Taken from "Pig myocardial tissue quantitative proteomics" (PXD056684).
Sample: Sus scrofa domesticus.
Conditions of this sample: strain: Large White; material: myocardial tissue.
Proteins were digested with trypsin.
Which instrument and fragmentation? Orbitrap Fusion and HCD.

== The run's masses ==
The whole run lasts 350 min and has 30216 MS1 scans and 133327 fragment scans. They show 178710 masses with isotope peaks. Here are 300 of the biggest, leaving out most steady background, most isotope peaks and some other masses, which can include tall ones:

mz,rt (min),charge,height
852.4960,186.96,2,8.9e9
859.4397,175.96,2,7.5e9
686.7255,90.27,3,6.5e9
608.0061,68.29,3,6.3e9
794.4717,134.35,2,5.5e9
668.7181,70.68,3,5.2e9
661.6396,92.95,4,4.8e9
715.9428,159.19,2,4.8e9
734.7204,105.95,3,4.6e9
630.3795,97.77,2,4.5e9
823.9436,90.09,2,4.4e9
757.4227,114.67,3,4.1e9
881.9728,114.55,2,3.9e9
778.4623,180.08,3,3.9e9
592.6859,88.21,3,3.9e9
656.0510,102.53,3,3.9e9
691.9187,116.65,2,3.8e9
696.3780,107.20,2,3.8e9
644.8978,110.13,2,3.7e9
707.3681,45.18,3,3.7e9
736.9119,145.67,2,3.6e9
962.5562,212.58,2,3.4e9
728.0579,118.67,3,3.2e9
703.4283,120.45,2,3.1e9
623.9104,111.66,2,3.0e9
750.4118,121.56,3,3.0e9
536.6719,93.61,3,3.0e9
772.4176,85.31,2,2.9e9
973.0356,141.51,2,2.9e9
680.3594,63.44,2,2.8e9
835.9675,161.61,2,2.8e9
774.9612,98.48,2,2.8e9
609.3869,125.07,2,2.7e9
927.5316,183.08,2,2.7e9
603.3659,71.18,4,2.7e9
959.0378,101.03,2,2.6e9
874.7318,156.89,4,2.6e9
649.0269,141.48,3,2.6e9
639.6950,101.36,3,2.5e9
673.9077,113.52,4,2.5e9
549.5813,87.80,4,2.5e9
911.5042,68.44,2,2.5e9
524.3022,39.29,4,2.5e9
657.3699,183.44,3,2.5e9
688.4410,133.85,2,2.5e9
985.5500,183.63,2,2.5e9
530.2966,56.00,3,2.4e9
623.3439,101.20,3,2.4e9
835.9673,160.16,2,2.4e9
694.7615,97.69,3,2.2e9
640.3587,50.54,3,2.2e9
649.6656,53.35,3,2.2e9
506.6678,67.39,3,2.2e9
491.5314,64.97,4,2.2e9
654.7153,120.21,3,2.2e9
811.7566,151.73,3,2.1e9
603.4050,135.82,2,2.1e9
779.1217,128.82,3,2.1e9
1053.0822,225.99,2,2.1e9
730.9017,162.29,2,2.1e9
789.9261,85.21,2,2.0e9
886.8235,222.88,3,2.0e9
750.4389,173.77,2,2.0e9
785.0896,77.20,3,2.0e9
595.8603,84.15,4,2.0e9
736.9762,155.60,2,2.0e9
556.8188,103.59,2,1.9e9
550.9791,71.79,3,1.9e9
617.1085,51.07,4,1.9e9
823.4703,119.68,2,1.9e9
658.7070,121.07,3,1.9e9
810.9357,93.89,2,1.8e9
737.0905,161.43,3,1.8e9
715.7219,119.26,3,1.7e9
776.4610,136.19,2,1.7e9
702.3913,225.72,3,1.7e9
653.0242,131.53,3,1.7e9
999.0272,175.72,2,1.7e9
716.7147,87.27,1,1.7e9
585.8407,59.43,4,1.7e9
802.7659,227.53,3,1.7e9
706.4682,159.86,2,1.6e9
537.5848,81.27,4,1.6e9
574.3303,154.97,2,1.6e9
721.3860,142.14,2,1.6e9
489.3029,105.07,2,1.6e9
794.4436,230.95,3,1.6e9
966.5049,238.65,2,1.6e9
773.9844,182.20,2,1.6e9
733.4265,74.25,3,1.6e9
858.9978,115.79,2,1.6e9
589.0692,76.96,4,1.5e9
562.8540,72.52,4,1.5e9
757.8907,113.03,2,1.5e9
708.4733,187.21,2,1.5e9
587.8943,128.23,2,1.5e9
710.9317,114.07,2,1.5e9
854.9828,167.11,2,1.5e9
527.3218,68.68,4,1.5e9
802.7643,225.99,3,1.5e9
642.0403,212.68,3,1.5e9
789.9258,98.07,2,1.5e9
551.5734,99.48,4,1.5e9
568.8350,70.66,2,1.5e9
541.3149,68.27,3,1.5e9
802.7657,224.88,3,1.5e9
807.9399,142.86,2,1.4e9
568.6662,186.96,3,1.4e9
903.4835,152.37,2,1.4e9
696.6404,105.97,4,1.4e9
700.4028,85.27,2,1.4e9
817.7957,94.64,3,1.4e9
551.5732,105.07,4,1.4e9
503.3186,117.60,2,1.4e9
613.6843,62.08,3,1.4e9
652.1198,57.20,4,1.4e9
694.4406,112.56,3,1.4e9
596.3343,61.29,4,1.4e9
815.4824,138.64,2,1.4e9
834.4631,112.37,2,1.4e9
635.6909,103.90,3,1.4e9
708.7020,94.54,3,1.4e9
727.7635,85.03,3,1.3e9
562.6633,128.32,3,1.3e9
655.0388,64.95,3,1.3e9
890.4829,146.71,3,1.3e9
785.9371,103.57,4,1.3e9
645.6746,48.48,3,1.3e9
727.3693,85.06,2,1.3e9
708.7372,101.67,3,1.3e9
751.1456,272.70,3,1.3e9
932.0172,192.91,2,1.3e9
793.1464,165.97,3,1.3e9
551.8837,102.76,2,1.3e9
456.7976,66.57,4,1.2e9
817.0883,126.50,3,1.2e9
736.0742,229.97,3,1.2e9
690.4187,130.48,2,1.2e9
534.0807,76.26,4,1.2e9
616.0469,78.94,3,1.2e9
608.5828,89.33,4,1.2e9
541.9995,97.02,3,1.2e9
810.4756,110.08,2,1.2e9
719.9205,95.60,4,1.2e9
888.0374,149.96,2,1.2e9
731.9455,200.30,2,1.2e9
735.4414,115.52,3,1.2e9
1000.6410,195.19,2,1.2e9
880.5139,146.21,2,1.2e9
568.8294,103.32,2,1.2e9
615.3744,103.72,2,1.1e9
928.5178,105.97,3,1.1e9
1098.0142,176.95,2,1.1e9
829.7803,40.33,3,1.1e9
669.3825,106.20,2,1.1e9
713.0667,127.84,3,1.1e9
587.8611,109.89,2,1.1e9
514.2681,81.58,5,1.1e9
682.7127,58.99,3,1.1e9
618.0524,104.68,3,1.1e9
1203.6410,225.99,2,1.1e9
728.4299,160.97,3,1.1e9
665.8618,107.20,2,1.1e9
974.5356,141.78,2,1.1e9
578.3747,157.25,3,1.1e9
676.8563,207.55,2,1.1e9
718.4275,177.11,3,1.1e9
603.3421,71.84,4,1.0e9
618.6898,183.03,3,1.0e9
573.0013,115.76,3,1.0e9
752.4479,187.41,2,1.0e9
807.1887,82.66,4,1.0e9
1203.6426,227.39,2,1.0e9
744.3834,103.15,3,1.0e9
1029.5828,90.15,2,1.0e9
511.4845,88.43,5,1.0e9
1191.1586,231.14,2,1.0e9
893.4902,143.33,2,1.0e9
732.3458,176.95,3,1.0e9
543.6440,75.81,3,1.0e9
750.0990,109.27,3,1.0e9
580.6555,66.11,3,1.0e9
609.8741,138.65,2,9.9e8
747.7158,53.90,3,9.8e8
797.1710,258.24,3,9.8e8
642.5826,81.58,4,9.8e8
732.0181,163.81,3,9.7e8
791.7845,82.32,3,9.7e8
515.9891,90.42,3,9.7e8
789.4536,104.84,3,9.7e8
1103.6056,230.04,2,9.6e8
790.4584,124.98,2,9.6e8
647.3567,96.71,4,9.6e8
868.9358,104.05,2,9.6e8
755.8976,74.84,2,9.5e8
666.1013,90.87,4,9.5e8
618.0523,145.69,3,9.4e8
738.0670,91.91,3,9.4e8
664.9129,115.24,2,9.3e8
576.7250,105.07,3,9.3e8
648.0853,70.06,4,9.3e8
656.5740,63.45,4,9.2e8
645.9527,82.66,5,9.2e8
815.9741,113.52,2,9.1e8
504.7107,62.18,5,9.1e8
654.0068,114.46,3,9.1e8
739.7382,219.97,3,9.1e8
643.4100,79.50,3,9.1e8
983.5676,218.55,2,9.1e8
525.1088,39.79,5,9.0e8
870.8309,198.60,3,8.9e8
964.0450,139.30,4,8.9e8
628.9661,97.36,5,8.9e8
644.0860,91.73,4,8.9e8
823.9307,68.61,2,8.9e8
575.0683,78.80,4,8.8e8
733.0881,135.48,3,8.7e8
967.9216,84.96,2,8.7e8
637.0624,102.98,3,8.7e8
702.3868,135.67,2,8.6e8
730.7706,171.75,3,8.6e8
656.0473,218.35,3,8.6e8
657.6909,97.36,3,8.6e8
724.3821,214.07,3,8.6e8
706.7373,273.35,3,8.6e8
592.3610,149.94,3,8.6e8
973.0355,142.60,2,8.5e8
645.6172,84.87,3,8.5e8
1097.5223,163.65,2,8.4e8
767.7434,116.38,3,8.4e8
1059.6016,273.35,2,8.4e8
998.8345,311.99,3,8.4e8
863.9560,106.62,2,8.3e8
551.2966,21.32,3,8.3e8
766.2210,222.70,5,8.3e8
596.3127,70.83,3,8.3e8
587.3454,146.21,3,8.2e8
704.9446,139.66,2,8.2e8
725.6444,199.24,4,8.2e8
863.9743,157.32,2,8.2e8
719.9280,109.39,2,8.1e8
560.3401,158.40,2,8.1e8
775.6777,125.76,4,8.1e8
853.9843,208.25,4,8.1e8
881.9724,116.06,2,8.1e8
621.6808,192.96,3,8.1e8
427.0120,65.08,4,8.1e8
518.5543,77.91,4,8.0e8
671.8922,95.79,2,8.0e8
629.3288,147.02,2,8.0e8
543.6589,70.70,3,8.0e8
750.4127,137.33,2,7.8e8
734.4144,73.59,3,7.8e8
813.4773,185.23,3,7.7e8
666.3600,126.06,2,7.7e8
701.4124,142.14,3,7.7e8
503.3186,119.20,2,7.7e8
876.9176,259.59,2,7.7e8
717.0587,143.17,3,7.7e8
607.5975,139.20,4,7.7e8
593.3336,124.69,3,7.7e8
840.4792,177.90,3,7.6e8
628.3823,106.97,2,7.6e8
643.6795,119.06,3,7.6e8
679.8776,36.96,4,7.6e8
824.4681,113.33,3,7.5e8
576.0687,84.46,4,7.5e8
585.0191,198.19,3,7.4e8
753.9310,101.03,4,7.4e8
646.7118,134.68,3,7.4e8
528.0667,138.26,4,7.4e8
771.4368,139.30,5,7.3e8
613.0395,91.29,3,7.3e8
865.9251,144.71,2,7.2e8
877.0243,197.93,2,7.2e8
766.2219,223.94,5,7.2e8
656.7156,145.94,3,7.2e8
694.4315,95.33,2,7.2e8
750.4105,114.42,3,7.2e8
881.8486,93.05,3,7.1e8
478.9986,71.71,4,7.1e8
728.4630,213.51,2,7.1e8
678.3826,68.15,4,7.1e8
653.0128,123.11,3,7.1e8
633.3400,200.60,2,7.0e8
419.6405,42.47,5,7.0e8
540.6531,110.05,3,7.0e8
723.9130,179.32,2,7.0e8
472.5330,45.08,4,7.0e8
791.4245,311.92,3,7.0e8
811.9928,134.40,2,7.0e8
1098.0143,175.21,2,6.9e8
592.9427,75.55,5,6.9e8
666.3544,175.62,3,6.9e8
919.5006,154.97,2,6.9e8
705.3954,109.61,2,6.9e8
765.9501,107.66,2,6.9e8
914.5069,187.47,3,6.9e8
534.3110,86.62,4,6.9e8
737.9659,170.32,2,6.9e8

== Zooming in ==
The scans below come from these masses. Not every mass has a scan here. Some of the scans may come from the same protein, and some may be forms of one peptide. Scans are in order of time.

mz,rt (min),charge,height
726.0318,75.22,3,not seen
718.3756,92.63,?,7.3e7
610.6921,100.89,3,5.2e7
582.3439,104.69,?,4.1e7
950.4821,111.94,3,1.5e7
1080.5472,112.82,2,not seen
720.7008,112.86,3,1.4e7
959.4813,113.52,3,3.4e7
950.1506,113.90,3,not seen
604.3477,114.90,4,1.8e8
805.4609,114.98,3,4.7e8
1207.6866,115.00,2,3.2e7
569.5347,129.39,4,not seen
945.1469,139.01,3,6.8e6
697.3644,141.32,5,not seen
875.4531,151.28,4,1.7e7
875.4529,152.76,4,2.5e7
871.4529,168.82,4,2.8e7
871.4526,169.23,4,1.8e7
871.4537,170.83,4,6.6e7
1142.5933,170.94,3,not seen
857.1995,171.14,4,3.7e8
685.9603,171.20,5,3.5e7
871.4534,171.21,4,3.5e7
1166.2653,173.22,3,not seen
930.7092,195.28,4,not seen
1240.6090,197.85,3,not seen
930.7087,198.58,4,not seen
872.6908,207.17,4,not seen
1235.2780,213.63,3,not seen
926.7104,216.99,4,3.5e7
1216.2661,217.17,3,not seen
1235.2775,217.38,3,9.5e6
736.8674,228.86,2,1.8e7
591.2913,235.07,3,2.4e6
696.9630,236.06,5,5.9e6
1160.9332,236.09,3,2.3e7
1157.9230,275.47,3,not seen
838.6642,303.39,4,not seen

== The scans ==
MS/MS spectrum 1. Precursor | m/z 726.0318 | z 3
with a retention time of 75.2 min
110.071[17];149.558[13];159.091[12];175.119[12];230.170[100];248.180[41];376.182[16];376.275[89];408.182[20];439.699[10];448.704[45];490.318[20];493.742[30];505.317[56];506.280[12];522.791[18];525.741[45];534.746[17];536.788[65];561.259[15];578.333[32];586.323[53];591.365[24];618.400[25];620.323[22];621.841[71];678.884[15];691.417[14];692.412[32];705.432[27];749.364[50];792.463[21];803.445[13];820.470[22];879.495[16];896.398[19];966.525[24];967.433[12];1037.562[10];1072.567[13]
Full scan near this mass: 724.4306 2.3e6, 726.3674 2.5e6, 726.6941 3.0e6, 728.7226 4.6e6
Possible peptides:
1. (+229.16)-FENEM(+15.99)ATAASSSSLEK(+229.16), 0.99
Fragment ions: tag ion (230.170), y1 (376.275), y2 (505.317), b4 (749.364), y4 (705.432), y3 (618.400), y7 (966.525), b3 (620.323), y5 (792.463), b5 (896.398), y6 (879.495), b2 (506.280), b6 (967.433), y8 (1037.562)

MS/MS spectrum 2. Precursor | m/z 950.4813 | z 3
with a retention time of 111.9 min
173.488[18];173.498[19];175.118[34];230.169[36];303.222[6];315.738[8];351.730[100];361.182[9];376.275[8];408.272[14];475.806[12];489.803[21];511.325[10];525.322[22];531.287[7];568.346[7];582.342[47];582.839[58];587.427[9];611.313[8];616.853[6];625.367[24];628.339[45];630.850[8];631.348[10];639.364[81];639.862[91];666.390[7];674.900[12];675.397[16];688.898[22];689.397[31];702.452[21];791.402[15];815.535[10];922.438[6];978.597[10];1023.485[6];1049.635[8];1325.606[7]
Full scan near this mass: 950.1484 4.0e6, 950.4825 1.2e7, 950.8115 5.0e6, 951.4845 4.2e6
Possible peptides:
1. (+229.16)-K(+229.16)DLYANNVM(+15.99)SGGTTMYPGIADR selected as M+1, 0.85
Fragment ions: b2++ (351.730), b7++ isotope (639.862), b7++ (639.364), b6++ isotope (582.839), b6++ (582.342), y6 (628.339), tag ion (230.169), y1 (175.118), b8++ isotope (689.397), b5++ (525.322), b8++ (688.898), b2 (702.452), b4++ (489.803), y7 (791.402), b3++ (408.272), b7-NH3++ isotope (631.348), b4 (978.597), b3 (815.535), y3 (361.182), b1 (587.427), b5 (1049.635), y6-NH3 (611.313), b7-NH3++ (630.850), y13 (1325.606), y5 (531.287), y8 (922.438), y9 (1023.485)

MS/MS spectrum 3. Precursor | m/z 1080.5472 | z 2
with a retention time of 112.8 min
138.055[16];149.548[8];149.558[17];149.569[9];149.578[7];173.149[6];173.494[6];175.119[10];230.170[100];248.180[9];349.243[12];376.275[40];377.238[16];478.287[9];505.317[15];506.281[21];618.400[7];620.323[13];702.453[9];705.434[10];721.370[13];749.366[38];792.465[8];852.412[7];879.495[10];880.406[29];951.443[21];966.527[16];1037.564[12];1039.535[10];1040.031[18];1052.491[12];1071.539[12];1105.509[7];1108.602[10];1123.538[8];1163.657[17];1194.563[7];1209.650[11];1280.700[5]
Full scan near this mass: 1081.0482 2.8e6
Against scan 1, the neutral mass is about 15.99 Da lighter. The peaks in common include scan 1's y1, y2, y3, y4, y5, y6, y7 and y8. Moved by the same mass: that scan's b5 to 880.406, b6 to 951.443.
Possible peptides:
1. (+229.16)-FENEMATAASSSSLEK(+229.16), 0.99
Fragment ions: tag ion (230.170), y1 (376.275), b4 (749.366), b5 (880.406), b2 (506.281), b6 (951.443), b1 (377.238), y7 (966.527), y2 (505.317), b3 (620.323), a4 (721.370), prec-H2O++ (1071.539), y8 (1037.564), a1 (349.243), b7 (1052.491), y10 (1209.650), y6 (879.495), y9 (1108.602), y4 (705.434), a2 (478.287), y5 (792.465), y3 (618.400), b9 (1194.563), b8-H2O (1105.509), a5 (852.412)

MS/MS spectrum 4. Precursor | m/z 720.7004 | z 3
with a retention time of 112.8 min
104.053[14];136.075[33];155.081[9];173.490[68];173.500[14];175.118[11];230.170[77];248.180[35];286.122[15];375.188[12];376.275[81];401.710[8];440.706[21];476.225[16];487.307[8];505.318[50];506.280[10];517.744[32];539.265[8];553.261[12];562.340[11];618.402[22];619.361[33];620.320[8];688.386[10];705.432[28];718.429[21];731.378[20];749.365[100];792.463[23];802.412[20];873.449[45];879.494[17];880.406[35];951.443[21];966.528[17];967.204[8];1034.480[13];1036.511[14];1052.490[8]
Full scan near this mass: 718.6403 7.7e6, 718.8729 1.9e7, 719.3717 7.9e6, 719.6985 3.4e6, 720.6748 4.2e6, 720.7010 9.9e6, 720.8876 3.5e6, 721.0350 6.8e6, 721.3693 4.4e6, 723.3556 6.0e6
The same neutral mass as scan 3, at another charge and at about the same time. The peaks in common include that scan's b7, y1, y2, y3, y4, y5, y6 and y7.
Possible peptides:
1. (+229.16)-FENEMATAASSSSLEK(+229.16), 0.99
Fragment ions: b4 (749.365), y1 (376.275), tag ion (230.170), y2 (505.318), b5 (880.406), y4 (705.432), y5 (792.463), y3 (618.402), b6 (951.443), y7 (966.528), y6 (879.494), immonium M (104.053), b7-H2O (1034.480), int SSSL (375.188), b2 (506.280), b3 (620.320), b7 (1052.490), y2-H2O (487.307)

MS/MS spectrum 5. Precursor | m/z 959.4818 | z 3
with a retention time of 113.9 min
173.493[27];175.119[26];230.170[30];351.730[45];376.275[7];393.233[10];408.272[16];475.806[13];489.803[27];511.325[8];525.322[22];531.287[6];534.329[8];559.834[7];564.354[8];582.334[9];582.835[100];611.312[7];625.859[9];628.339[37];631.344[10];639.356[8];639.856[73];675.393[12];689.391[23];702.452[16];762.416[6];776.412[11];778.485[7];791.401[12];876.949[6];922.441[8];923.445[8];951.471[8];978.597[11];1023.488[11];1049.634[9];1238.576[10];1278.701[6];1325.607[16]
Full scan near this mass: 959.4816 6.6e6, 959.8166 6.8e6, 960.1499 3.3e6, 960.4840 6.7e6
Possible peptides:
1. (+229.16)-K(+229.16)DLYANNVM(+15.99)S(+27.99)GGTTMYPGIADR, 0.50
Fragment ions: b2++ (351.730), y6 (628.339), tag ion (230.170), b4++ (489.803), y1 (175.119), b5++ (525.322), b2 (702.452), b3++ (408.272), y7 (791.401), y9 (1023.488), b4 (978.597), y12 (1238.576), b5 (1049.634), y8 isotope (923.445), y8 (922.441), y6-NH3 (611.312), b9++ (762.416), y5 (531.287), b12++ (876.949)

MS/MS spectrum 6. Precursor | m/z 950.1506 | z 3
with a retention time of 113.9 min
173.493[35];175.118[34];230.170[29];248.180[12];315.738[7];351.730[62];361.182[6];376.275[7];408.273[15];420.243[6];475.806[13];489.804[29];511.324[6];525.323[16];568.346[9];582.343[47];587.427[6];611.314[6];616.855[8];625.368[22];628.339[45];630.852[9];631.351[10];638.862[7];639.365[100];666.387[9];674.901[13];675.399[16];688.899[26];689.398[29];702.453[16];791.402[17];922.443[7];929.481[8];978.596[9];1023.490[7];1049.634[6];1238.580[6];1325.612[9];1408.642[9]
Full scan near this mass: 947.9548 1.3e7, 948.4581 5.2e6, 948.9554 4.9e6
Possible peptides:
1. (+229.16)-K(+229.16)DLYANNVM(+15.99)SGGTTMYPGIADR, 0.99
Fragment ions: b7++ (639.365), b2++ (351.730), b6++ (582.343), y6 (628.339), y1 (175.118), tag ion (230.170), b8++ isotope (689.398), b4++ (489.804), b8++ (688.899), y7 (791.402), b2 (702.453), b5++ (525.323), b3++ (408.273), b7-NH3++ isotope (631.351), b7-NH3++ (630.852), y14-CH4SO (1408.642), b4 (978.596), y13 (1325.612), y8 (922.443), y9 (1023.490), y3 (361.182), b5 (1049.634), b1 (587.427), y6-NH3 (611.314), y12 (1238.580)

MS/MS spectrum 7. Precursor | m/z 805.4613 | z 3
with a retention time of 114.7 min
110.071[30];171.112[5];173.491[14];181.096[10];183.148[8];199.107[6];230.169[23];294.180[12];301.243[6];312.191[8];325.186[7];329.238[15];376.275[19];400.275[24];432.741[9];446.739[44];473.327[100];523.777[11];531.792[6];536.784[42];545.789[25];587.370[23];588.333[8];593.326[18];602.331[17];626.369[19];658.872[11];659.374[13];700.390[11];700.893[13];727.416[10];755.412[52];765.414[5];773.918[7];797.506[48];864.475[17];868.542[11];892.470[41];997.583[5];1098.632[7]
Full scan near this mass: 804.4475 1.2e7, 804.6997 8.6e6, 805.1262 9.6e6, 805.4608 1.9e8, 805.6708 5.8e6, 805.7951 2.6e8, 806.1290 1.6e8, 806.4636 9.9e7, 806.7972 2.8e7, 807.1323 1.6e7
Possible peptides:
1. (+229.16)-VAPEEHPTLLTEAPLNPK(+229.16), 0.99
Fragment ions: y2 (473.327), b5 (755.412), y5 (797.506), b6++ (446.739), b8-H2O++ (536.784), b6 (892.470), immonium H (110.071), b8++ (545.789), b2 (400.275), tag ion (230.169), y3 (587.370), y1 (376.275), b4 (626.369), b9-H2O++ (593.326), b9++ (602.331), a6 (864.475), b1 (329.238), b11-H2O++ isotope (700.893), b10++ isotope (659.374), int PTL-H2O (294.180), b11-H2O++ (700.390), y6 (868.542), b10++ (658.872), a5 (727.416), int PT-H2O (181.096), int PTL (312.191), b12++ (773.918), int PLN (325.186), y8 (1098.632), int PT (199.107), a1 (301.243), y7 (997.583), int PT-CO (171.112)

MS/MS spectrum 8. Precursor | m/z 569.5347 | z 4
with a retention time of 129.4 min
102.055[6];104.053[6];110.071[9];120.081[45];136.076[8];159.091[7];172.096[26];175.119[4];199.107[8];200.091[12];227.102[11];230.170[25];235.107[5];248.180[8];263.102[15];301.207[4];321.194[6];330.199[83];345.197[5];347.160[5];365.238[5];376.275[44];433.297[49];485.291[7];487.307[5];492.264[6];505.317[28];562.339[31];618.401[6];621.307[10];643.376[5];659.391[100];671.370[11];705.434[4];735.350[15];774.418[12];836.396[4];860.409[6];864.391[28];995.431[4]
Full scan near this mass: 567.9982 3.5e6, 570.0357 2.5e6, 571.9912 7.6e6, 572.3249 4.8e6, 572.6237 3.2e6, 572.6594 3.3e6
Against scan 3, the neutral mass is about 115.03 Da heavier. Recurring here: scan 3's y1, y2, y3 and y4. Shifted by that mass: scan 3's b1 to 492.264 (b2 here), b2 to 621.307 (b3 here), b3 to 735.350 (b4 here), b4 to 864.391 (b5 here), b5 to 995.431 (b6 here).
Possible peptides:
1. (+229.16)-DFENEMATAASSSSLEK(+229.16), 0.99
Fragment ions: immonium F (120.081), y1 (376.275), b5 (864.391), y2 (505.317), tag ion (230.170), b4 (735.350), b3 (621.307), b2 (492.264), immonium E (102.055), immonium M (104.053), y3 (618.401), y2-H2O (487.307), b1 (345.197), b6 (995.431), y4 (705.434), a5 (836.396)

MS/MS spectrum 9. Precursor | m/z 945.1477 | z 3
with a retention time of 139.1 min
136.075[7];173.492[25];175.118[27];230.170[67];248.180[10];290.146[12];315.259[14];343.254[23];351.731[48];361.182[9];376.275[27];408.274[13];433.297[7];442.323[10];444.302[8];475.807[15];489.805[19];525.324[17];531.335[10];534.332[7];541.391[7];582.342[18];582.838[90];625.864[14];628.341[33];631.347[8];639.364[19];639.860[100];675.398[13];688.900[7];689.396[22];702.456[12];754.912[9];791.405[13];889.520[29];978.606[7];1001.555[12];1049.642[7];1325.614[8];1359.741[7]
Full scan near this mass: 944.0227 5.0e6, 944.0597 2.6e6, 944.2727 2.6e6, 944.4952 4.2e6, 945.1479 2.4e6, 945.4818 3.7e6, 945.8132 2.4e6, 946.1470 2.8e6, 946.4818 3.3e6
Against scan 6, this peptide measures about 15.01 Da lighter. The peaks in common include scan 6's b4++, b5, b5++, y1, y3, y6, y7 and y13.
Possible peptides:
1. (+229.16)-K(+229.16)DLYAN(+0.98)NVMSGGTTMYPGIADR, 0.60
2. (+229.16)-K(+229.16)DLYANN(+0.98)VMSGGTTMYPGIADR, 0.40
Fragment ions, assuming the first: b7++ (639.860), b6++ (582.838), tag ion (230.170), b2++ (351.731), y6 (628.341), y1 (175.118), b8++ (689.396), b4++ (489.805), b5++ (525.324), b3++ (408.274), y7 (791.405), y2 (290.146), b2 (702.456), y3 (361.182), b9++ (754.912), b7-NH3++ (631.347), y13 (1325.614), b4 (978.606), immonium Y (136.075), b5 (1049.642)

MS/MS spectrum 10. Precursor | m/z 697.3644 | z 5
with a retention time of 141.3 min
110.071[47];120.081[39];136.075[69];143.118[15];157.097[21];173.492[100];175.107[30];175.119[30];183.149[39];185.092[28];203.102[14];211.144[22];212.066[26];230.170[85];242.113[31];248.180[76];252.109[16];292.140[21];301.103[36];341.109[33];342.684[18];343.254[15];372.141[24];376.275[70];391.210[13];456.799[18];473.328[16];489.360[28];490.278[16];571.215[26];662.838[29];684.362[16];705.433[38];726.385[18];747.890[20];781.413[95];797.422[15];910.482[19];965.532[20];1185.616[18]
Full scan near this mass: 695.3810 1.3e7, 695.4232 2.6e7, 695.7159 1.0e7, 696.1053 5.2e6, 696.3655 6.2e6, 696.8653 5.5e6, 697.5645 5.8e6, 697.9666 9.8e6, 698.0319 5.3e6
Possible peptides:
1. (+229.16)-TTGIVLDSGDGVTHNVPIYEGYALPH(+57.02)AIMR, 0.40
Fragment ions: y6 (781.413), tag ion (230.170), immonium Y (136.075), immonium H (110.071), y1 (175.119), y8 (965.532), y10 (1185.616), y5++ (342.684), y4 (490.278), y5 (684.362), y6++ (391.210)

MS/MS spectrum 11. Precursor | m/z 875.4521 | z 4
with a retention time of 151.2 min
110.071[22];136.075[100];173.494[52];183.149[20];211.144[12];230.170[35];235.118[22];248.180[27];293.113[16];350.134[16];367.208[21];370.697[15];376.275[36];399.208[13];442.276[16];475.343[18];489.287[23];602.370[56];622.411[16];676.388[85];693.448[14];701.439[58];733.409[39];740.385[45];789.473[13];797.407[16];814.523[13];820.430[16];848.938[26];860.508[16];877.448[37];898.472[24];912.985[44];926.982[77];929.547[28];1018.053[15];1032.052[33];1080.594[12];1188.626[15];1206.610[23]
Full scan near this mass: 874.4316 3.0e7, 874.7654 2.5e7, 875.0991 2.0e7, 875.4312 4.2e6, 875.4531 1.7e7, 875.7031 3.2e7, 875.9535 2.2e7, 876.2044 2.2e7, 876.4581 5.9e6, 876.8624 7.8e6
Possible peptides:
1. (+229.16)-TTGIVLDSGDGVTH(+57.02)NVPIYEGYALPHAIM(+15.99)R, 0.35
Fragment ions: immonium Y (136.075), y6-CH4SO (676.388), b16++ (926.982), b5 (701.439), b4 (602.370), y6 (740.385), b15++ (877.448), tag ion (230.170), b18++ (1032.052), b7 (929.547), b21++ (1206.610), b3 (489.287), int PH (235.118), immonium H (110.071), int PI-CO (183.149), int YE (293.113), b14++ (820.430), int YEG (350.134), y4-CH4SO (442.276), y8-CH4SO (860.508), b10 (1188.626), y6++ (370.697), y7-CH4SO (789.473), b6 (814.523), int PI (211.144), y10-CH4SO (1080.594)

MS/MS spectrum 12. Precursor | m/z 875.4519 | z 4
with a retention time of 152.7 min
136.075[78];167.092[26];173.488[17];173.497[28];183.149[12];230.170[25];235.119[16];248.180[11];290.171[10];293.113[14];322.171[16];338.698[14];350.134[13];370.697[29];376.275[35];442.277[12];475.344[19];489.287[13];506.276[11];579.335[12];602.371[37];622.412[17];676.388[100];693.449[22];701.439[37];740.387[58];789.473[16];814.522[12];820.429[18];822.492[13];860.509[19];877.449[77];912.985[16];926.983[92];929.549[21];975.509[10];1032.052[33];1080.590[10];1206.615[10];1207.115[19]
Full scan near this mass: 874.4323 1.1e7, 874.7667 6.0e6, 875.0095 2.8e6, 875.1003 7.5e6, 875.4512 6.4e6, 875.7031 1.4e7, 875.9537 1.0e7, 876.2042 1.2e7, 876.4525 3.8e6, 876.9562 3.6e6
Possible peptides:
1. (+229.16)-TTGIVLDSGDGVTH(+57.02)NVPIYEGYALPHAIM(+15.99)R, 0.35
Fragment ions: y6-CH4SO (676.388), b16++ (926.983), immonium Y (136.075), b15++ (877.449), y6 (740.387), b4 (602.371), b5 (701.439), b18++ (1032.052), y6++ (370.697), tag ion (230.170), b7 (929.549), b21++ isotope (1207.115), y8-CH4SO (860.509), b14++ (820.429), y7-CH4SO (789.473), int PH (235.119), y5++ (322.171), int YE (293.113), y6-CH4SO++ (338.698), b3 (489.287), int YEG (350.134), y5-CH4SO (579.335), b6 (814.522), y4-CH4SO (442.277), y4 (506.276), y10-CH4SO (1080.590), b21++ (1206.615), y5-CH4SO++ (290.171), b17++ (975.509)

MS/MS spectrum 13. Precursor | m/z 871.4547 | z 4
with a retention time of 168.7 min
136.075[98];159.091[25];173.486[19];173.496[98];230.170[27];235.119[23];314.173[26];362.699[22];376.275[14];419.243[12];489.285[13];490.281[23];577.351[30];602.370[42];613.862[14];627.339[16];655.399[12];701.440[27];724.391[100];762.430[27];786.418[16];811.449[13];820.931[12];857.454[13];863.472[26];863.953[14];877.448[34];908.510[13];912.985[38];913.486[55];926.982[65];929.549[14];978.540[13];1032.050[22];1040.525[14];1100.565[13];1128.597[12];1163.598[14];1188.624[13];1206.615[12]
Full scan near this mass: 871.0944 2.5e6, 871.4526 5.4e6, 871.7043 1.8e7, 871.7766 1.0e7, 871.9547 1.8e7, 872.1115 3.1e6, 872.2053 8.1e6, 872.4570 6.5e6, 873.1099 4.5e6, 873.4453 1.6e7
Possible peptides:
1. (+229.16)-TTGIVLDSGDGVTH(+57.02)NVPIYEGYALPHAIMR, 0.70
Fragment ions: y6 (724.391), immonium Y (136.075), b16++ (926.982), b4 (602.370), b15++ (877.448), tag ion (230.170), b5 (701.440), y5++ (314.173), int PH (235.119), y4 (490.281), y6++ (362.699), b18++ (1032.050), y5 (627.339), b7 (929.549), y8 (908.510), b3 (489.285), b10 (1188.624), y3 (419.243), b21++ (1206.615), y10 (1128.597)

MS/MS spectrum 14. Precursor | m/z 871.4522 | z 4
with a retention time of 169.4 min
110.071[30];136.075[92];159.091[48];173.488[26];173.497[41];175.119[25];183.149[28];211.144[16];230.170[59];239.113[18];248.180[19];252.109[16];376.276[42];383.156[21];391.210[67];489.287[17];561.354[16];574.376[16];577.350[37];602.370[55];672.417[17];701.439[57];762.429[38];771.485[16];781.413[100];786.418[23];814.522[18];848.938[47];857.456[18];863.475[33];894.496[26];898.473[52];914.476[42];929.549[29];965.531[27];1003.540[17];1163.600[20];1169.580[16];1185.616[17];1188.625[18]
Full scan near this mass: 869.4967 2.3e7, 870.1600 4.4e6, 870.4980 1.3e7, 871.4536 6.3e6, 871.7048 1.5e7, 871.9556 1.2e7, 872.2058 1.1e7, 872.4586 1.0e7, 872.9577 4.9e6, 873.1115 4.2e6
Possible peptides:
1. (+229.16)-TTGIVLDSGDGVTHNVPIYEGYALPH(+57.02)AIMR, 0.35
Fragment ions: y6 (781.413), immonium Y (136.075), y6++ (391.210), tag ion (230.170), b5 (701.439), b4 (602.370), b16++ (898.473), b15++ (848.938), immonium H (110.071), b7 (929.549), int PI-CO (183.149), y8 (965.531), y7 (894.496), y1 (175.119), b10 (1188.625), b6 (814.522), int TH (239.113), b18++ (1003.540), y10 (1185.616), b3 (489.287), int PI (211.144), int HN (252.109), b21-NH3++ (1169.580), a4 (574.376)

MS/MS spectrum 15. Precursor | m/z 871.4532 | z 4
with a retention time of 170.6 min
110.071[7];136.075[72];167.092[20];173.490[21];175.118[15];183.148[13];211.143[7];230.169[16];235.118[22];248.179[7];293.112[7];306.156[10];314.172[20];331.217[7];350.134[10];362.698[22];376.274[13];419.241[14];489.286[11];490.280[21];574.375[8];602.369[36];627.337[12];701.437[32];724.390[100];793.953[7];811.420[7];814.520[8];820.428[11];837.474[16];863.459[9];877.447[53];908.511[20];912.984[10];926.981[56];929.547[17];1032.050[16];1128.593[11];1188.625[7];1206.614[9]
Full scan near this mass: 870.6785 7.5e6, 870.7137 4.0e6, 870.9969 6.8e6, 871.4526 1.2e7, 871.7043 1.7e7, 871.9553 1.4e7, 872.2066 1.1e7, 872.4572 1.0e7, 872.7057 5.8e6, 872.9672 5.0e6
Possible peptides:
1. (+229.16)-TTGIVLDSGDGVTH(+57.02)NVPIYEGYALPHAIMR, 0.70
Fragment ions: y6 (724.390), immonium Y (136.075), b16++ (926.981), b15++ (877.447), b4 (602.369), b5 (701.437), int PH (235.118), y6++ (362.698), y4 (490.280), y8 (908.511), y5++ (314.172), b7 (929.547), y7 (837.474), b18++ (1032.050), tag ion (230.169), y1 (175.118), y3 (419.241), int PI-CO (183.148), y5 (627.337), b3 (489.286), b14++ (820.428), y10 (1128.593), int YEG (350.134), y2 (306.156), b21++ (1206.614), b6 (814.520), a4 (574.375), b14-H2O++ (811.420), immonium H (110.071), int PI (211.143), b1 (331.217), int YE (293.112), b10 (1188.625)

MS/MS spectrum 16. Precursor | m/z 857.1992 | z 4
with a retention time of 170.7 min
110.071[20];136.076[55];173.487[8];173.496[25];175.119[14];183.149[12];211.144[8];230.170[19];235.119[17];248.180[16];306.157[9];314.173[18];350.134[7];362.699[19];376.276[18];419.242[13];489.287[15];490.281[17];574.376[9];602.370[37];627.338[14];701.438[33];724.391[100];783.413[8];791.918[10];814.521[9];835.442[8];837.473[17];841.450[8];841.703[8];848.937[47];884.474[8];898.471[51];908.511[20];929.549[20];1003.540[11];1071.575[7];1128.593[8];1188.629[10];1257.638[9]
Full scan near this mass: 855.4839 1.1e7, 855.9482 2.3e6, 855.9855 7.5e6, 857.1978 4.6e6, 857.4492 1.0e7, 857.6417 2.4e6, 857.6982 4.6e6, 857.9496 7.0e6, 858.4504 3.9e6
Possible peptides:
1. (+229.16)-TTGIVLDSGDGVTHNVPIYEGYALPHAIMR, 0.99
Fragment ions: y6 (724.391), immonium Y (136.076), b16++ (898.471), b15++ (848.937), b4 (602.370), b5 (701.438), b7 (929.549), immonium H (110.071), y8 (908.511), tag ion (230.170), y6++ (362.699), y5++ (314.173), y4 (490.281), int PH (235.119), y7 (837.473), b3 (489.287), y1 (175.119), y5 (627.338), y3 (419.242), int PI-CO (183.149), b18++ (1003.540), b14++ (791.918), b10 (1188.629), a4 (574.376), y2 (306.157), b6 (814.521), y11 (1257.638), y10 (1128.593), int PI (211.144), int YEG (350.134), y9 (1071.575)

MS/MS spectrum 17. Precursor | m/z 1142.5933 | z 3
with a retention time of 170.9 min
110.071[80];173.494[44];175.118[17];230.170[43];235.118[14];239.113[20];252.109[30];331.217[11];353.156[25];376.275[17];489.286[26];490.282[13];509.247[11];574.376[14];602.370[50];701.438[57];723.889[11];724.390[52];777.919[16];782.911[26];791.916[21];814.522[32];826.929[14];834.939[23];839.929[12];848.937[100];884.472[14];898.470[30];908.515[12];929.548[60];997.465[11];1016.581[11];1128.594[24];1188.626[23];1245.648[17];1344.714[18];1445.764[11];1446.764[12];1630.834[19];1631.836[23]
The same neutral mass as scan 16, in a different charge state and at about the same time. Recurring here: that scan's b14++, b15++, b16++, y1, y4, y6, y8 and y10.
Possible peptides:
1. (+229.16)-TTGIVLDSGDGVTHNVPIYEGYALPHAIMR, 0.99
Fragment ions: b15++ (848.937), immonium H (110.071), b7 (929.548), b5 (701.438), y6 (724.390), b4 (602.370), tag ion (230.170), b6 (814.522), int HN (252.109), b16++ (898.470), b3 (489.286), b14-H2O++ (782.911), int THN (353.156), y10 (1128.594), y14 isotope (1631.836), b10 (1188.626), b14++ (791.916), int TH (239.113), y14 (1630.834), b12 (1344.714), y1 (175.118), b11 (1245.648), int PH (235.118), a4 (574.376), y4 (490.282), y8 (908.515), b13 isotope (1446.764), b15-H2O++ (839.929), b1 (331.217), b13 (1445.764), b8 (1016.581)

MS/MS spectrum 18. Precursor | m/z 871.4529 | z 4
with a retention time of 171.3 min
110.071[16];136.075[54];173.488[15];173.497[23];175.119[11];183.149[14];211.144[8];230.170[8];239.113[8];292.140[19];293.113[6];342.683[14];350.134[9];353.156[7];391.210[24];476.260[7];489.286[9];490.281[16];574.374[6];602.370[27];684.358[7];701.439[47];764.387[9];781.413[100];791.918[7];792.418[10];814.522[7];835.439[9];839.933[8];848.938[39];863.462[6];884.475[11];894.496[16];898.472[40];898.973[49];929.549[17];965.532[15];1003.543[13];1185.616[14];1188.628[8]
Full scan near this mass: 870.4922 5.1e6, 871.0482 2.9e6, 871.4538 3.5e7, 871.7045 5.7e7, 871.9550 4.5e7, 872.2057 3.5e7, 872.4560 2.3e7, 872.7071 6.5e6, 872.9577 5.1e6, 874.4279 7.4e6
Against scan 16, this peptide measures about 57.01 Da heavier. Recurring here: scan 16's b7, b10, b14++, b15++, b16++, b18++, y1 and y4. Shifted by that mass, divided by the ion's charge: scan 16's y5 to 684.358, y5++ to 342.683, y6 to 781.413, y6++ to 391.210, y7 to 894.496.
Possible peptides:
1. (+229.16)-TTGIVLDSGDGVTHNVPIYEGYALPH(+57.02)AIMR, 0.75
Fragment ions: y6 (781.413), immonium Y (136.075), b16++ isotope (898.973), b5 (701.439), b16++ (898.472), b15++ (848.938), b4 (602.370), y6++ (391.210), int PH(+57.02) (292.140), b7 (929.549), y7 (894.496), immonium H (110.071), y4 (490.281), y8 (965.532), int PI-CO (183.149), y10 (1185.616), y5++ (342.683), b18++ (1003.543), y1 (175.119), b14++ isotope (792.418), y6-NH3 (764.387), int YEG (350.134), b3 (489.286), b10 (1188.628), int PI (211.144), tag ion (230.170), int TH (239.113), b15-H2O++ (839.933), int THN (353.156), int ALPH(+57.02) (476.260), b14++ (791.918), y5 (684.358), b6 (814.522), a4 (574.374), int YE (293.113)

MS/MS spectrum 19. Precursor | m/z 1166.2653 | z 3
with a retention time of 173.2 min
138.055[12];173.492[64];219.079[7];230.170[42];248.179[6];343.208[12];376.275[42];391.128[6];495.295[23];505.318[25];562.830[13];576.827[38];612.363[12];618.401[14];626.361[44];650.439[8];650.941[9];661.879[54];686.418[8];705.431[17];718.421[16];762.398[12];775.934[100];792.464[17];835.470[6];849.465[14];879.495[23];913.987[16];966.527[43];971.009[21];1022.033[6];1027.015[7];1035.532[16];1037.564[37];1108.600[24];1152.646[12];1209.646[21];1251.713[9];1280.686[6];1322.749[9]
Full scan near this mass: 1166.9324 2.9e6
Compared with scan 1, the neutral mass is about 1320.70 Da heavier. Shared peaks include that scan's y1, y2, y3, y4, y5, y6, y7 and y8.
Possible peptides:
1. (+229.16)-EK(+229.16)LC(+57.02)YVALDFENEM(+15.99)ATAASSSSLEK(+229.16), 0.99
Fragment ions: b9++ (775.934), b7++ (661.879), b6++ (626.361), y7 (966.527), tag ion (230.170), y1 (376.275), b5++ (576.827), y8 (1037.564), y2 (505.318), y9 (1108.600), y6 (879.495), b4++ (495.295), b12++ (971.009), y10 (1209.646), y5 (792.464), y4 (705.431), b11++ (913.987), b13++ (1035.532), b8++ (718.421), y3 (618.401), b10++ (849.465), b5 (1152.646), b6 (1251.713), b7 (1322.749), int M(+15.99)A (219.079), b13-NH3++ (1027.015), y11 (1280.686), int NEM(+15.99) (391.128)

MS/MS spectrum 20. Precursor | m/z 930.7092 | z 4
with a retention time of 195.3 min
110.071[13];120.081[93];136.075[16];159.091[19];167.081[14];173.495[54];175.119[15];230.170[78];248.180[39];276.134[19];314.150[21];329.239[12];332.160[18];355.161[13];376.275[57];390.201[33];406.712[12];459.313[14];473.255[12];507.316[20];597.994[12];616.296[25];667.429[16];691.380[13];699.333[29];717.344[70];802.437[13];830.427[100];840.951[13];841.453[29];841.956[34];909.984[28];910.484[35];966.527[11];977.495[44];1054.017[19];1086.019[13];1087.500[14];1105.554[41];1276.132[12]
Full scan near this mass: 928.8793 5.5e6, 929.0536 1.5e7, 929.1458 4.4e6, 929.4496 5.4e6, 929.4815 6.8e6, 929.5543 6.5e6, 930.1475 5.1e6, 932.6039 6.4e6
Possible peptides:
1. (+229.16)-C(+57.02)PETLFQPSFIGM(+15.99)ESAGIH(+57.02)ETTYNSIMK(+229.16), 0.30
Fragment ions: b5 (830.427), immonium F (120.081), tag ion (230.170), b4 (717.344), y1 (376.275), b6 (977.495), b7 (1105.554), b1 (390.201), b4-H2O (699.333), b3 (616.296), int PSF-H2O (314.150), y2 (507.316), y17-CH4SO++ (1054.017), int FQ (276.134), int PSF (332.160), immonium Y (136.075), y17++ (1086.019), a5 (802.437), immonium H (110.071), y6-H2O (966.527)

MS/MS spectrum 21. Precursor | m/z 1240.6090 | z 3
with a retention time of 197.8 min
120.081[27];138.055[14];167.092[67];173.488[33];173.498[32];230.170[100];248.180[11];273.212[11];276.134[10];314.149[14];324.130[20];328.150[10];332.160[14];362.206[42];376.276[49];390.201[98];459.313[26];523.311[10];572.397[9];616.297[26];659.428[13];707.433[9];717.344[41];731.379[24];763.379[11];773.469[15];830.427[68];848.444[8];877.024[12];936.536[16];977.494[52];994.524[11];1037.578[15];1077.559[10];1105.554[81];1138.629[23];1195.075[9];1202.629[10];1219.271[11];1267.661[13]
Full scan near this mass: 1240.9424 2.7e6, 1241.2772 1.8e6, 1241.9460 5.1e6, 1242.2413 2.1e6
Possible peptides:
1. (+229.16)-C(+57.02)PETLFQPSFIGMESAGIH(+57.02)ETTYNSIM(+15.99)K(+229.16), 0.40
Fragment ions: tag ion (230.170), b1 (390.201), b7 (1105.554), b5 (830.427), b6 (977.494), y1 (376.276), a1 (362.206), b4 (717.344), immonium F (120.081), b3 (616.297), y2-CH4SO (459.313), y10-CH4SO++ (731.379), y8-CH4SO (1138.629), int H(+57.02)E (324.130), y6-CH4SO (936.536), y5-CH4SO (773.469), y7-CH4SO (1037.578), int PSF (332.160), int PSF-H2O (314.149), y4-CH4SO (659.428), prec-CH4SO+++ (1219.271), y10++ (763.379), int FQ (276.134), a7 (1077.559), y2 (523.311), int PET (328.150), b19++ (1195.075), y3-CH4SO (572.397)

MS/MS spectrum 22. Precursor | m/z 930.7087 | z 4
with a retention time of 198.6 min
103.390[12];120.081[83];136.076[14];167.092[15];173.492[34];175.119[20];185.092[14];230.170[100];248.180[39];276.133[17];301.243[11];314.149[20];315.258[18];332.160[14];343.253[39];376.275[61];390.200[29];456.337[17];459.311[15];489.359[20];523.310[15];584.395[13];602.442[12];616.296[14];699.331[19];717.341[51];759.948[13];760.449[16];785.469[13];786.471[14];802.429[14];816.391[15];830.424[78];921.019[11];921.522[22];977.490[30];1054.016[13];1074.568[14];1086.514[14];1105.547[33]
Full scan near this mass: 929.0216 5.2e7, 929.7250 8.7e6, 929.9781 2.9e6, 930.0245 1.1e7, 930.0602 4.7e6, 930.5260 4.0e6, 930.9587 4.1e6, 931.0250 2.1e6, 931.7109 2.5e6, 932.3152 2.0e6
Possible peptides:
1. (+229.16)-C(+57.02)PETLFQPSFIGMESAGIH(+57.02)ETTYNSIM(+15.99)K(+229.16), 0.25
Fragment ions: tag ion (230.170), immonium F (120.081), b5 (830.424), y1 (376.275), b4 (717.341), b7 (1105.547), b6 (977.490), b1 (390.200), int PSF-H2O (314.149), b4-H2O (699.331), int FQ (276.133), y2 (523.310), y2-CH4SO (459.311), a5 (802.429), int PSF (332.160), b3 (616.296), int PS (185.092), immonium Y (136.076)

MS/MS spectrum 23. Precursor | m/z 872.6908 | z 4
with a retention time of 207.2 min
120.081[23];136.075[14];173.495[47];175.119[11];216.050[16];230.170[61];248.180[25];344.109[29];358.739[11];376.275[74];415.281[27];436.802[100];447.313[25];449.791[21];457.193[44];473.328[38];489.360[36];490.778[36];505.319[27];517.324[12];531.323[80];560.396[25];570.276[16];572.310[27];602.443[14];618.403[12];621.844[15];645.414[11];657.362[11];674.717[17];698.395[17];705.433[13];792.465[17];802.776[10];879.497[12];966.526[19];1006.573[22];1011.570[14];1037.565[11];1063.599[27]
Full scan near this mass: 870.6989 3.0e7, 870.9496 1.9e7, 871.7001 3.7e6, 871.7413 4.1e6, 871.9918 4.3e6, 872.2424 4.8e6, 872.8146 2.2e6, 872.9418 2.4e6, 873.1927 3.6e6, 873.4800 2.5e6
Against scan 19, this peptide measures about 9.04 Da lighter. Recurring here: that scan's y1, y2, y3, y4, y5, y6, y7 and y8. Moved by the same mass, divided by the ion's charge: scan 19's b4++ to 490.778, b5++ to 572.310, b6++ to 621.844, b7++ to 657.362.
Possible peptides:
1. (+229.16)-EK(+229.16)LC(+47.98)YVALDFENEM(+15.99)ATAASSSSLEK(+229.16), 0.90
Fragment ions: y1 (376.275), tag ion (230.170), b4++ (490.778), b5++ (572.310), b3++ (415.281), y2 (505.319), immonium F (120.081), y7 (966.526), y5 (792.465), b6++ (621.844), immonium Y (136.075), y4 (705.433), y3 (618.403), y6 (879.497), b7++ (657.362), b2++ (358.739), y8 (1037.565)

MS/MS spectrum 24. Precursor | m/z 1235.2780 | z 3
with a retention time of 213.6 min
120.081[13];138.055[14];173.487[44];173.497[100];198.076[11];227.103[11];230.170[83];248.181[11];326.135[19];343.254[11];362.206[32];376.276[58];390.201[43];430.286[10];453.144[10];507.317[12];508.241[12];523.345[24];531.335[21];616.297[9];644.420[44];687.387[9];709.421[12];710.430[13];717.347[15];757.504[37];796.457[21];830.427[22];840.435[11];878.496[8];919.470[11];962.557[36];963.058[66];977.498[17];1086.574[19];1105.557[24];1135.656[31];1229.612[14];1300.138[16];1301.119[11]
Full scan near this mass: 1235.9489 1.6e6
Possible peptides: not identified

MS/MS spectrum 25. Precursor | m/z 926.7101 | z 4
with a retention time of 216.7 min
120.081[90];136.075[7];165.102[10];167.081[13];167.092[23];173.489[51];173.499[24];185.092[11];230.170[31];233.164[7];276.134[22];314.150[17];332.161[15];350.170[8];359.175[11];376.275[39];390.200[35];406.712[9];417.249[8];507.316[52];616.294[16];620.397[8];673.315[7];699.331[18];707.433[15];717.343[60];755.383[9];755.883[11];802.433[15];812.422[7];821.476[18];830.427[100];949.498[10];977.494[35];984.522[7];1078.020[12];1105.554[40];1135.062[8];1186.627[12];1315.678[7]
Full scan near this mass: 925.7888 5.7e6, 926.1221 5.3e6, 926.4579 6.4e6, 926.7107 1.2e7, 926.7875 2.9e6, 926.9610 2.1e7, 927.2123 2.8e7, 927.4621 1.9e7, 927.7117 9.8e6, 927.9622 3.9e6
Possible peptides:
1. (+229.16)-C(+57.02)PETLFQPSFIGMESAGIH(+57.02)ETTYNSIMK(+229.16), 0.70
Fragment ions: b5 (830.427), immonium F (120.081), b4 (717.343), y2 (507.316), b7 (1105.554), y1 (376.275), b6 (977.494), b1 (390.200), tag ion (230.170), int FQ (276.134), y5 (821.476), b4-H2O (699.331), int PSF-H2O (314.150), b3 (616.294), y4 (707.433), int PSF (332.161), a5 (802.433), int PS-H2O (167.081), y17++ (1078.020), y8 (1186.627), y10++ isotope (755.883), int PS (185.092), a6 (949.498), y10++ (755.383), y3 (620.397), y9 (1315.678), immonium Y (136.075), b5-H2O (812.422)

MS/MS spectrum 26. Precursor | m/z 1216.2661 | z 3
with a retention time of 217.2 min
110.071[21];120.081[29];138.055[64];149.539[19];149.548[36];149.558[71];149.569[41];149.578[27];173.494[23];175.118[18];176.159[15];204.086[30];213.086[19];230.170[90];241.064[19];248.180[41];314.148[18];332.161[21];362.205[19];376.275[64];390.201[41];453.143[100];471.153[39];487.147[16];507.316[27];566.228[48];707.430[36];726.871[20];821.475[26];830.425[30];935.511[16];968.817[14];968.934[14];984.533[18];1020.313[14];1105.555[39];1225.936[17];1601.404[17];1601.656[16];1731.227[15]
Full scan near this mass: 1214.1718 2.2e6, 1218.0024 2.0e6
Possible peptides:
1. (+229.16)-C(+57.02)PETLFQPSFIGMESAGIHETTYNSIMK(+229.16), 0.90
Fragment ions: tag ion (230.170), y1 (376.275), b1 (390.201), b7 (1105.555), y4 (707.430), b5 (830.425), immonium F (120.081), y2 (507.316), y5 (821.475), int PSF (332.161), immonium H (110.071), y10++ (726.871), a1 (362.205), int PSF-H2O (314.148), y6 (984.533)

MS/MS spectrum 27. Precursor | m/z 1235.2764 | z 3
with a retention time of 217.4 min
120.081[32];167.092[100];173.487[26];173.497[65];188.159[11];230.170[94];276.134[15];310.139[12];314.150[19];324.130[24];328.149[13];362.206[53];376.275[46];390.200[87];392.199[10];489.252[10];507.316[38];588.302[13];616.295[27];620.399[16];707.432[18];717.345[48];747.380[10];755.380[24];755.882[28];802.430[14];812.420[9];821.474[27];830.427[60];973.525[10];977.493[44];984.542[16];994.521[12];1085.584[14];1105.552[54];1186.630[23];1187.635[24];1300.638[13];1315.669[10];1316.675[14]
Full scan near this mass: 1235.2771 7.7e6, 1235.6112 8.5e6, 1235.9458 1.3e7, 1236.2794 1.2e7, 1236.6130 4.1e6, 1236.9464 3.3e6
Compared with scan 26, the neutral mass is about 57.03 Da heavier. Recurring here: that scan's b1, b5, b7, y1, y2, y4, y5 and y6. Moved by the same mass, divided by the ion's charge: scan 26's y10++ to 755.380.
Possible peptides:
1. (+229.16)-C(+57.02)PETLFQPSFIGMESAGIH(+57.02)ETTYNSIMK(+229.16), 0.85
Fragment ions: tag ion (230.170), b1 (390.200), b5 (830.427), b7 (1105.552), a1 (362.206), b4 (717.345), y1 (376.275), b6 (977.493), y2 (507.316), immonium F (120.081), y10++ isotope (755.882), b3 (616.295), y5 (821.474), y10++ (755.380), y8 isotope (1187.635), int H(+57.02)E (324.130), y8 (1186.630), y4 (707.432), y6 (984.542), y3 (620.399), int FQ (276.134), y9 isotope (1316.675), y7 (1085.584), a5 (802.430), int PET (328.149), a3 (588.302), int PET-H2O (310.139), y9 (1315.669), b5-H2O (812.420)

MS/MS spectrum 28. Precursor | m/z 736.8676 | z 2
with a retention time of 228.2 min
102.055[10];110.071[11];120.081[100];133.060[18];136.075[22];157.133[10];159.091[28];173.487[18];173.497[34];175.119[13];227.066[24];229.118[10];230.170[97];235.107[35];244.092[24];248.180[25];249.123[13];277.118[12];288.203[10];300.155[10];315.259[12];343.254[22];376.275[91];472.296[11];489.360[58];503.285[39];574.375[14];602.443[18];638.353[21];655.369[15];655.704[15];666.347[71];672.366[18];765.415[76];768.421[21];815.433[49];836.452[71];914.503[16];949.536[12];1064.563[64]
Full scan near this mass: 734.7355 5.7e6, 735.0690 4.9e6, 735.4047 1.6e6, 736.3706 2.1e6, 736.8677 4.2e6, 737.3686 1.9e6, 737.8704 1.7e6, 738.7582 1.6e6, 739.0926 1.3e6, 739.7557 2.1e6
Possible peptides:
1. (+229.16)-LC(+57.02)YVALDFEN, 0.99
Fragment ions: immonium F (120.081), tag ion (230.170), b4 (765.415), b5 (836.452), b3 (666.347), b7 (1064.563), b2 (503.285), y2-H2O (244.092), b1 (343.254), immonium Y (136.075), a3 (638.353), y1 (133.060), int FE-CO (249.123), a1 (315.259), int FE (277.118), b6 (949.536), int ALD (300.155), int LD (229.118), immonium E (102.055)

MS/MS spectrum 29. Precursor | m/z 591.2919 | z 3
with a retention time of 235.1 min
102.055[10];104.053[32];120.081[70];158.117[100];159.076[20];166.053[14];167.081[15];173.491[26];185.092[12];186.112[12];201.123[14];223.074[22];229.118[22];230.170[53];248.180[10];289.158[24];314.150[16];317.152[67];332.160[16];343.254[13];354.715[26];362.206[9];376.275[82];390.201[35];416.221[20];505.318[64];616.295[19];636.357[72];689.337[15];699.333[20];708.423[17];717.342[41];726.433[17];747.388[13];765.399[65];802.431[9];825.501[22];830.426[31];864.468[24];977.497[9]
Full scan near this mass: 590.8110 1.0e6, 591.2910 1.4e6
Relative to scan 27, the neutral mass is about 1931.95 Da lighter. Recurring here: that scan's b1, b3, b4, b5 and b6.
Possible peptides:
1. (+229.16)-C(+57.02)PETLFQPSFIGM(+15.99), 0.99
Fragment ions: immonium F (120.081), tag ion (230.170), b4 (717.342), b1 (390.201), immonium M (104.053), b5 (830.426), y2 (223.074), y2-CH4SO (159.076), b4-H2O (699.333), b3 (616.295), int PSF (332.160), int PSF-H2O (314.150), y1 (166.053), immonium E (102.055), a5 (802.431), a1 (362.206), b6 (977.497)

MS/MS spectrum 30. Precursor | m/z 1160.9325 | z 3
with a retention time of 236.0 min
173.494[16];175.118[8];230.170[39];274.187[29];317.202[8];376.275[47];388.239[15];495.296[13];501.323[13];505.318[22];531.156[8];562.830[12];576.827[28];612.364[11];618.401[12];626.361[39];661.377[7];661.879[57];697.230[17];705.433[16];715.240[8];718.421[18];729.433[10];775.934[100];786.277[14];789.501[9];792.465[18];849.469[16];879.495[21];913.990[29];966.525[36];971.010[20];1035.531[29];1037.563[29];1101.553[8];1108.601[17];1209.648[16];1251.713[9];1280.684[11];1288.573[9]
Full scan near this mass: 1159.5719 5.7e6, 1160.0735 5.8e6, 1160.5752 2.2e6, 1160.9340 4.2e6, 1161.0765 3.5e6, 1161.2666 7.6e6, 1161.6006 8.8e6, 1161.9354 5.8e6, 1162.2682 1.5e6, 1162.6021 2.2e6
Relative to scan 19, this peptide measures about 16.00 Da lighter. The peaks in common include that scan's y4, y5, y6, y7, y8, y9, y10 and y11.
Possible peptides:
1. (+229.16)-EK(+229.16)LC(+57.02)YVALDFENEMATAASSSSLEK(+229.16), 0.98
Fragment ions: b9++ (775.934), b7++ (661.879), y1 (376.275), tag ion (230.170), b6++ (626.361), y7 (966.525), y8 (1037.563), b11++ (913.990), b13++ (1035.531), b5++ (576.827), y2 (505.318), y6 (879.495), b12++ (971.010), y5 (792.465), b8++ (718.421), y9 (1108.601), y10 (1209.648), b10++ (849.469), y4 (705.433), b4++ (495.296), y3 (618.401), y11 (1280.684), b6 (1251.713)

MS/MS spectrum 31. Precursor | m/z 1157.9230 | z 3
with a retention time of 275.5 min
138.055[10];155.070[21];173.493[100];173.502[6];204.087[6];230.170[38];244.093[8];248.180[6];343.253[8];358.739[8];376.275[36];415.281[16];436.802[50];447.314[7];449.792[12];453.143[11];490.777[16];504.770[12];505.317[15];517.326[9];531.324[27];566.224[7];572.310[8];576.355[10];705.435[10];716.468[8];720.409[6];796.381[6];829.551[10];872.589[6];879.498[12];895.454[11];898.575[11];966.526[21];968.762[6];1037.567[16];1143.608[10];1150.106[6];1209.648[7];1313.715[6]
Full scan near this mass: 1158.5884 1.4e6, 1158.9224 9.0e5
Relative to scan 30, the neutral mass is about 9.03 Da lighter. Recurring here: scan 30's y1, y2, y4, y6, y7, y8 and y10. Shifted by that mass, divided by the ion's charge: scan 30's b4++ to 490.777, b5++ to 572.310.
Possible peptides:
1. (+229.16)-EK(+229.16)LC(+47.98)YVALDFENEMATAASSSSLEK(+229.16), 0.90
Fragment ions: tag ion (230.170), y1 (376.275), y7 (966.526), y8 (1037.567), b4++ (490.777), b3++ (415.281), y2 (505.317), y6 (879.498), y4 (705.435), b3 (829.551), b5 (1143.608), b5++ (572.310), b2 (716.468), b2++ (358.739), y10 (1209.648), b7 (1313.715)

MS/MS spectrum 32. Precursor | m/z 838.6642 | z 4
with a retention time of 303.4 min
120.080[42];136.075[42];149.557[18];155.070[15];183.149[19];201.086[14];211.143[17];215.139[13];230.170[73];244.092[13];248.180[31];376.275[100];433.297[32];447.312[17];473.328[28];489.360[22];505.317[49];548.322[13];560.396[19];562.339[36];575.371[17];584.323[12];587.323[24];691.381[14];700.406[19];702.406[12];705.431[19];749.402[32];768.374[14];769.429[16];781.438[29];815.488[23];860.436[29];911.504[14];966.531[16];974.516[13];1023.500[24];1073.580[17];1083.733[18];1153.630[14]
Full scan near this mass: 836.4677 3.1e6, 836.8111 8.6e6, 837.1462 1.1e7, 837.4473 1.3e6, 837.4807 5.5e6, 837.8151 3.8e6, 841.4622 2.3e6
Possible peptides:
1. (+229.16)-EK(+100.02)LC(+57.02)YVALDFENEMATAASSSSLEK(+229.16), 0.40
Fragment ions: y1 (376.275), tag ion (230.170), y2 (505.317), immonium Y (136.075), immonium F (120.080), b4 (860.436), b2 (587.323), b5 (1023.500), y4 (705.431), b3 (700.406), y7 (966.531)

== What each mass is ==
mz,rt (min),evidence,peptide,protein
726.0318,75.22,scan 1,(+229.16)-FENEM(+15.99)ATAASSSSLEK(+229.16),ACTA1
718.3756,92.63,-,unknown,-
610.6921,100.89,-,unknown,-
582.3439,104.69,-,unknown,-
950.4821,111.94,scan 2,(+229.16)-K(+229.16)DLYANNVM(+15.99)SGGTTMYPGIADR selected as M+1,ACTA1
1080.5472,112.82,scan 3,(+229.16)-FENEMATAASSSSLEK(+229.16),ACTA1
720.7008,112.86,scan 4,(+229.16)-FENEMATAASSSSLEK(+229.16),ACTA1
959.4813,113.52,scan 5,(+229.16)-K(+229.16)DLYANNVM(+15.99)S(+27.99)GGTTMYPGIADR (uncertain),"ACTA1, if the peptide is right"
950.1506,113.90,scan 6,(+229.16)-K(+229.16)DLYANNVM(+15.99)SGGTTMYPGIADR,ACTA1
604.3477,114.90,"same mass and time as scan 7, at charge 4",(+229.16)-VAPEEHPTLLTEAPLNPK(+229.16),ACTA1
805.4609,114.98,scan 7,(+229.16)-VAPEEHPTLLTEAPLNPK(+229.16),ACTA1
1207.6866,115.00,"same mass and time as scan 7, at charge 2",(+229.16)-VAPEEHPTLLTEAPLNPK(+229.16),ACTA1
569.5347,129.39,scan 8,(+229.16)-DFENEMATAASSSSLEK(+229.16),ACTA1
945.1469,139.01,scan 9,(+229.16)-K(+229.16)DLYAN(+0.98)NVMSGGTTMYPGIADR (site uncertain),ACTA1
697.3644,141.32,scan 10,(+229.16)-TTGIVLDSGDGVTHNVPIYEGYALPH(+57.02)AIMR (only a guess),"ACTA1, if the peptide is right"
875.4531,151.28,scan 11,(+229.16)-TTGIVLDSGDGVTH(+57.02)NVPIYEGYALPHAIM(+15.99)R (only a guess),"ACTA1, if the peptide is right"
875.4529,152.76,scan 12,(+229.16)-TTGIVLDSGDGVTH(+57.02)NVPIYEGYALPHAIM(+15.99)R (only a guess),"ACTA1, if the peptide is right"
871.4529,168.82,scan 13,(+229.16)-TTGIVLDSGDGVTH(+57.02)NVPIYEGYALPHAIMR (uncertain),"ACTA1, if the peptide is right"
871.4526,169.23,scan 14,(+229.16)-TTGIVLDSGDGVTHNVPIYEGYALPH(+57.02)AIMR (only a guess),"ACTA1, if the peptide is right"
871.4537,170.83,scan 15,(+229.16)-TTGIVLDSGDGVTH(+57.02)NVPIYEGYALPHAIMR (uncertain),"ACTA1, if the peptide is right"
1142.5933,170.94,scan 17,(+229.16)-TTGIVLDSGDGVTHNVPIYEGYALPHAIMR,ACTA1
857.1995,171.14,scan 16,(+229.16)-TTGIVLDSGDGVTHNVPIYEGYALPHAIMR,ACTA1
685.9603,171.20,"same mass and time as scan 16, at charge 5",(+229.16)-TTGIVLDSGDGVTHNVPIYEGYALPHAIMR,ACTA1
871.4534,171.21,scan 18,(+229.16)-TTGIVLDSGDGVTHNVPIYEGYALPH(+57.02)AIMR (uncertain),"ACTA1, if the peptide is right"
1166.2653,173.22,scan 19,(+229.16)-EK(+229.16)LC(+57.02)YVALDFENEM(+15.99)ATAASSSSLEK(+229.16),ACTA1
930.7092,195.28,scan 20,(+229.16)-C(+57.02)PETLFQPSFIGM(+15.99)ESAGIH(+57.02)ETTYNSIMK(+229.16) (only a guess),"ACTA1, if the peptide is right"
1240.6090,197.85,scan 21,(+229.16)-C(+57.02)PETLFQPSFIGMESAGIH(+57.02)ETTYNSIM(+15.99)K(+229.16) (only a guess),"ACTA1, if the peptide is right"
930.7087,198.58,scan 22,(+229.16)-C(+57.02)PETLFQPSFIGMESAGIH(+57.02)ETTYNSIM(+15.99)K(+229.16) (only a guess),"ACTA1, if the peptide is right"
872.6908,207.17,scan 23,(+229.16)-EK(+229.16)LC(+47.98)YVALDFENEM(+15.99)ATAASSSSLEK(+229.16),ACTA1
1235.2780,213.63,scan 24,unknown,-
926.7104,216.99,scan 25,(+229.16)-C(+57.02)PETLFQPSFIGMESAGIH(+57.02)ETTYNSIMK(+229.16) (uncertain),"ACTA1, if the peptide is right"
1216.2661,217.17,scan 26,(+229.16)-C(+57.02)PETLFQPSFIGMESAGIHETTYNSIMK(+229.16),ACTA1
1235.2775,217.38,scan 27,(+229.16)-C(+57.02)PETLFQPSFIGMESAGIH(+57.02)ETTYNSIMK(+229.16),ACTA1
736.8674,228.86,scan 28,(+229.16)-LC(+57.02)YVALDFEN,ACTA1
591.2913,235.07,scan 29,(+229.16)-C(+57.02)PETLFQPSFIGM(+15.99),ACTA1
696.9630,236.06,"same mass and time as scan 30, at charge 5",(+229.16)-EK(+229.16)LC(+57.02)YVALDFENEMATAASSSSLEK(+229.16),ACTA1
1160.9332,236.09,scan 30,(+229.16)-EK(+229.16)LC(+57.02)YVALDFENEMATAASSSSLEK(+229.16),ACTA1
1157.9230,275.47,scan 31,(+229.16)-EK(+229.16)LC(+47.98)YVALDFENEMATAASSSSLEK(+229.16),ACTA1
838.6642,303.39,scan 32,(+229.16)-EK(+100.02)LC(+57.02)YVALDFENEMATAASSSSLEK(+229.16) (only a guess),"ACTA1, if the peptide is right"

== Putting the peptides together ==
- Scans 1, 2, 3, 4, 6, 7, 8, 9, 16, 17, 19, 23, 26, 27, 28, 29, 30 and 31: 9 peptides of Actin, alpha skeletal muscle (ACTA1, P68137). These scans cover residues 98-115, 150-179, 216-240, 259-286 and 293-314 of its 377 residues. Scans 5, 10, 11, 12, 13, 14, 15, 18, 20, 21, 22, 25 and 32 may belong here too.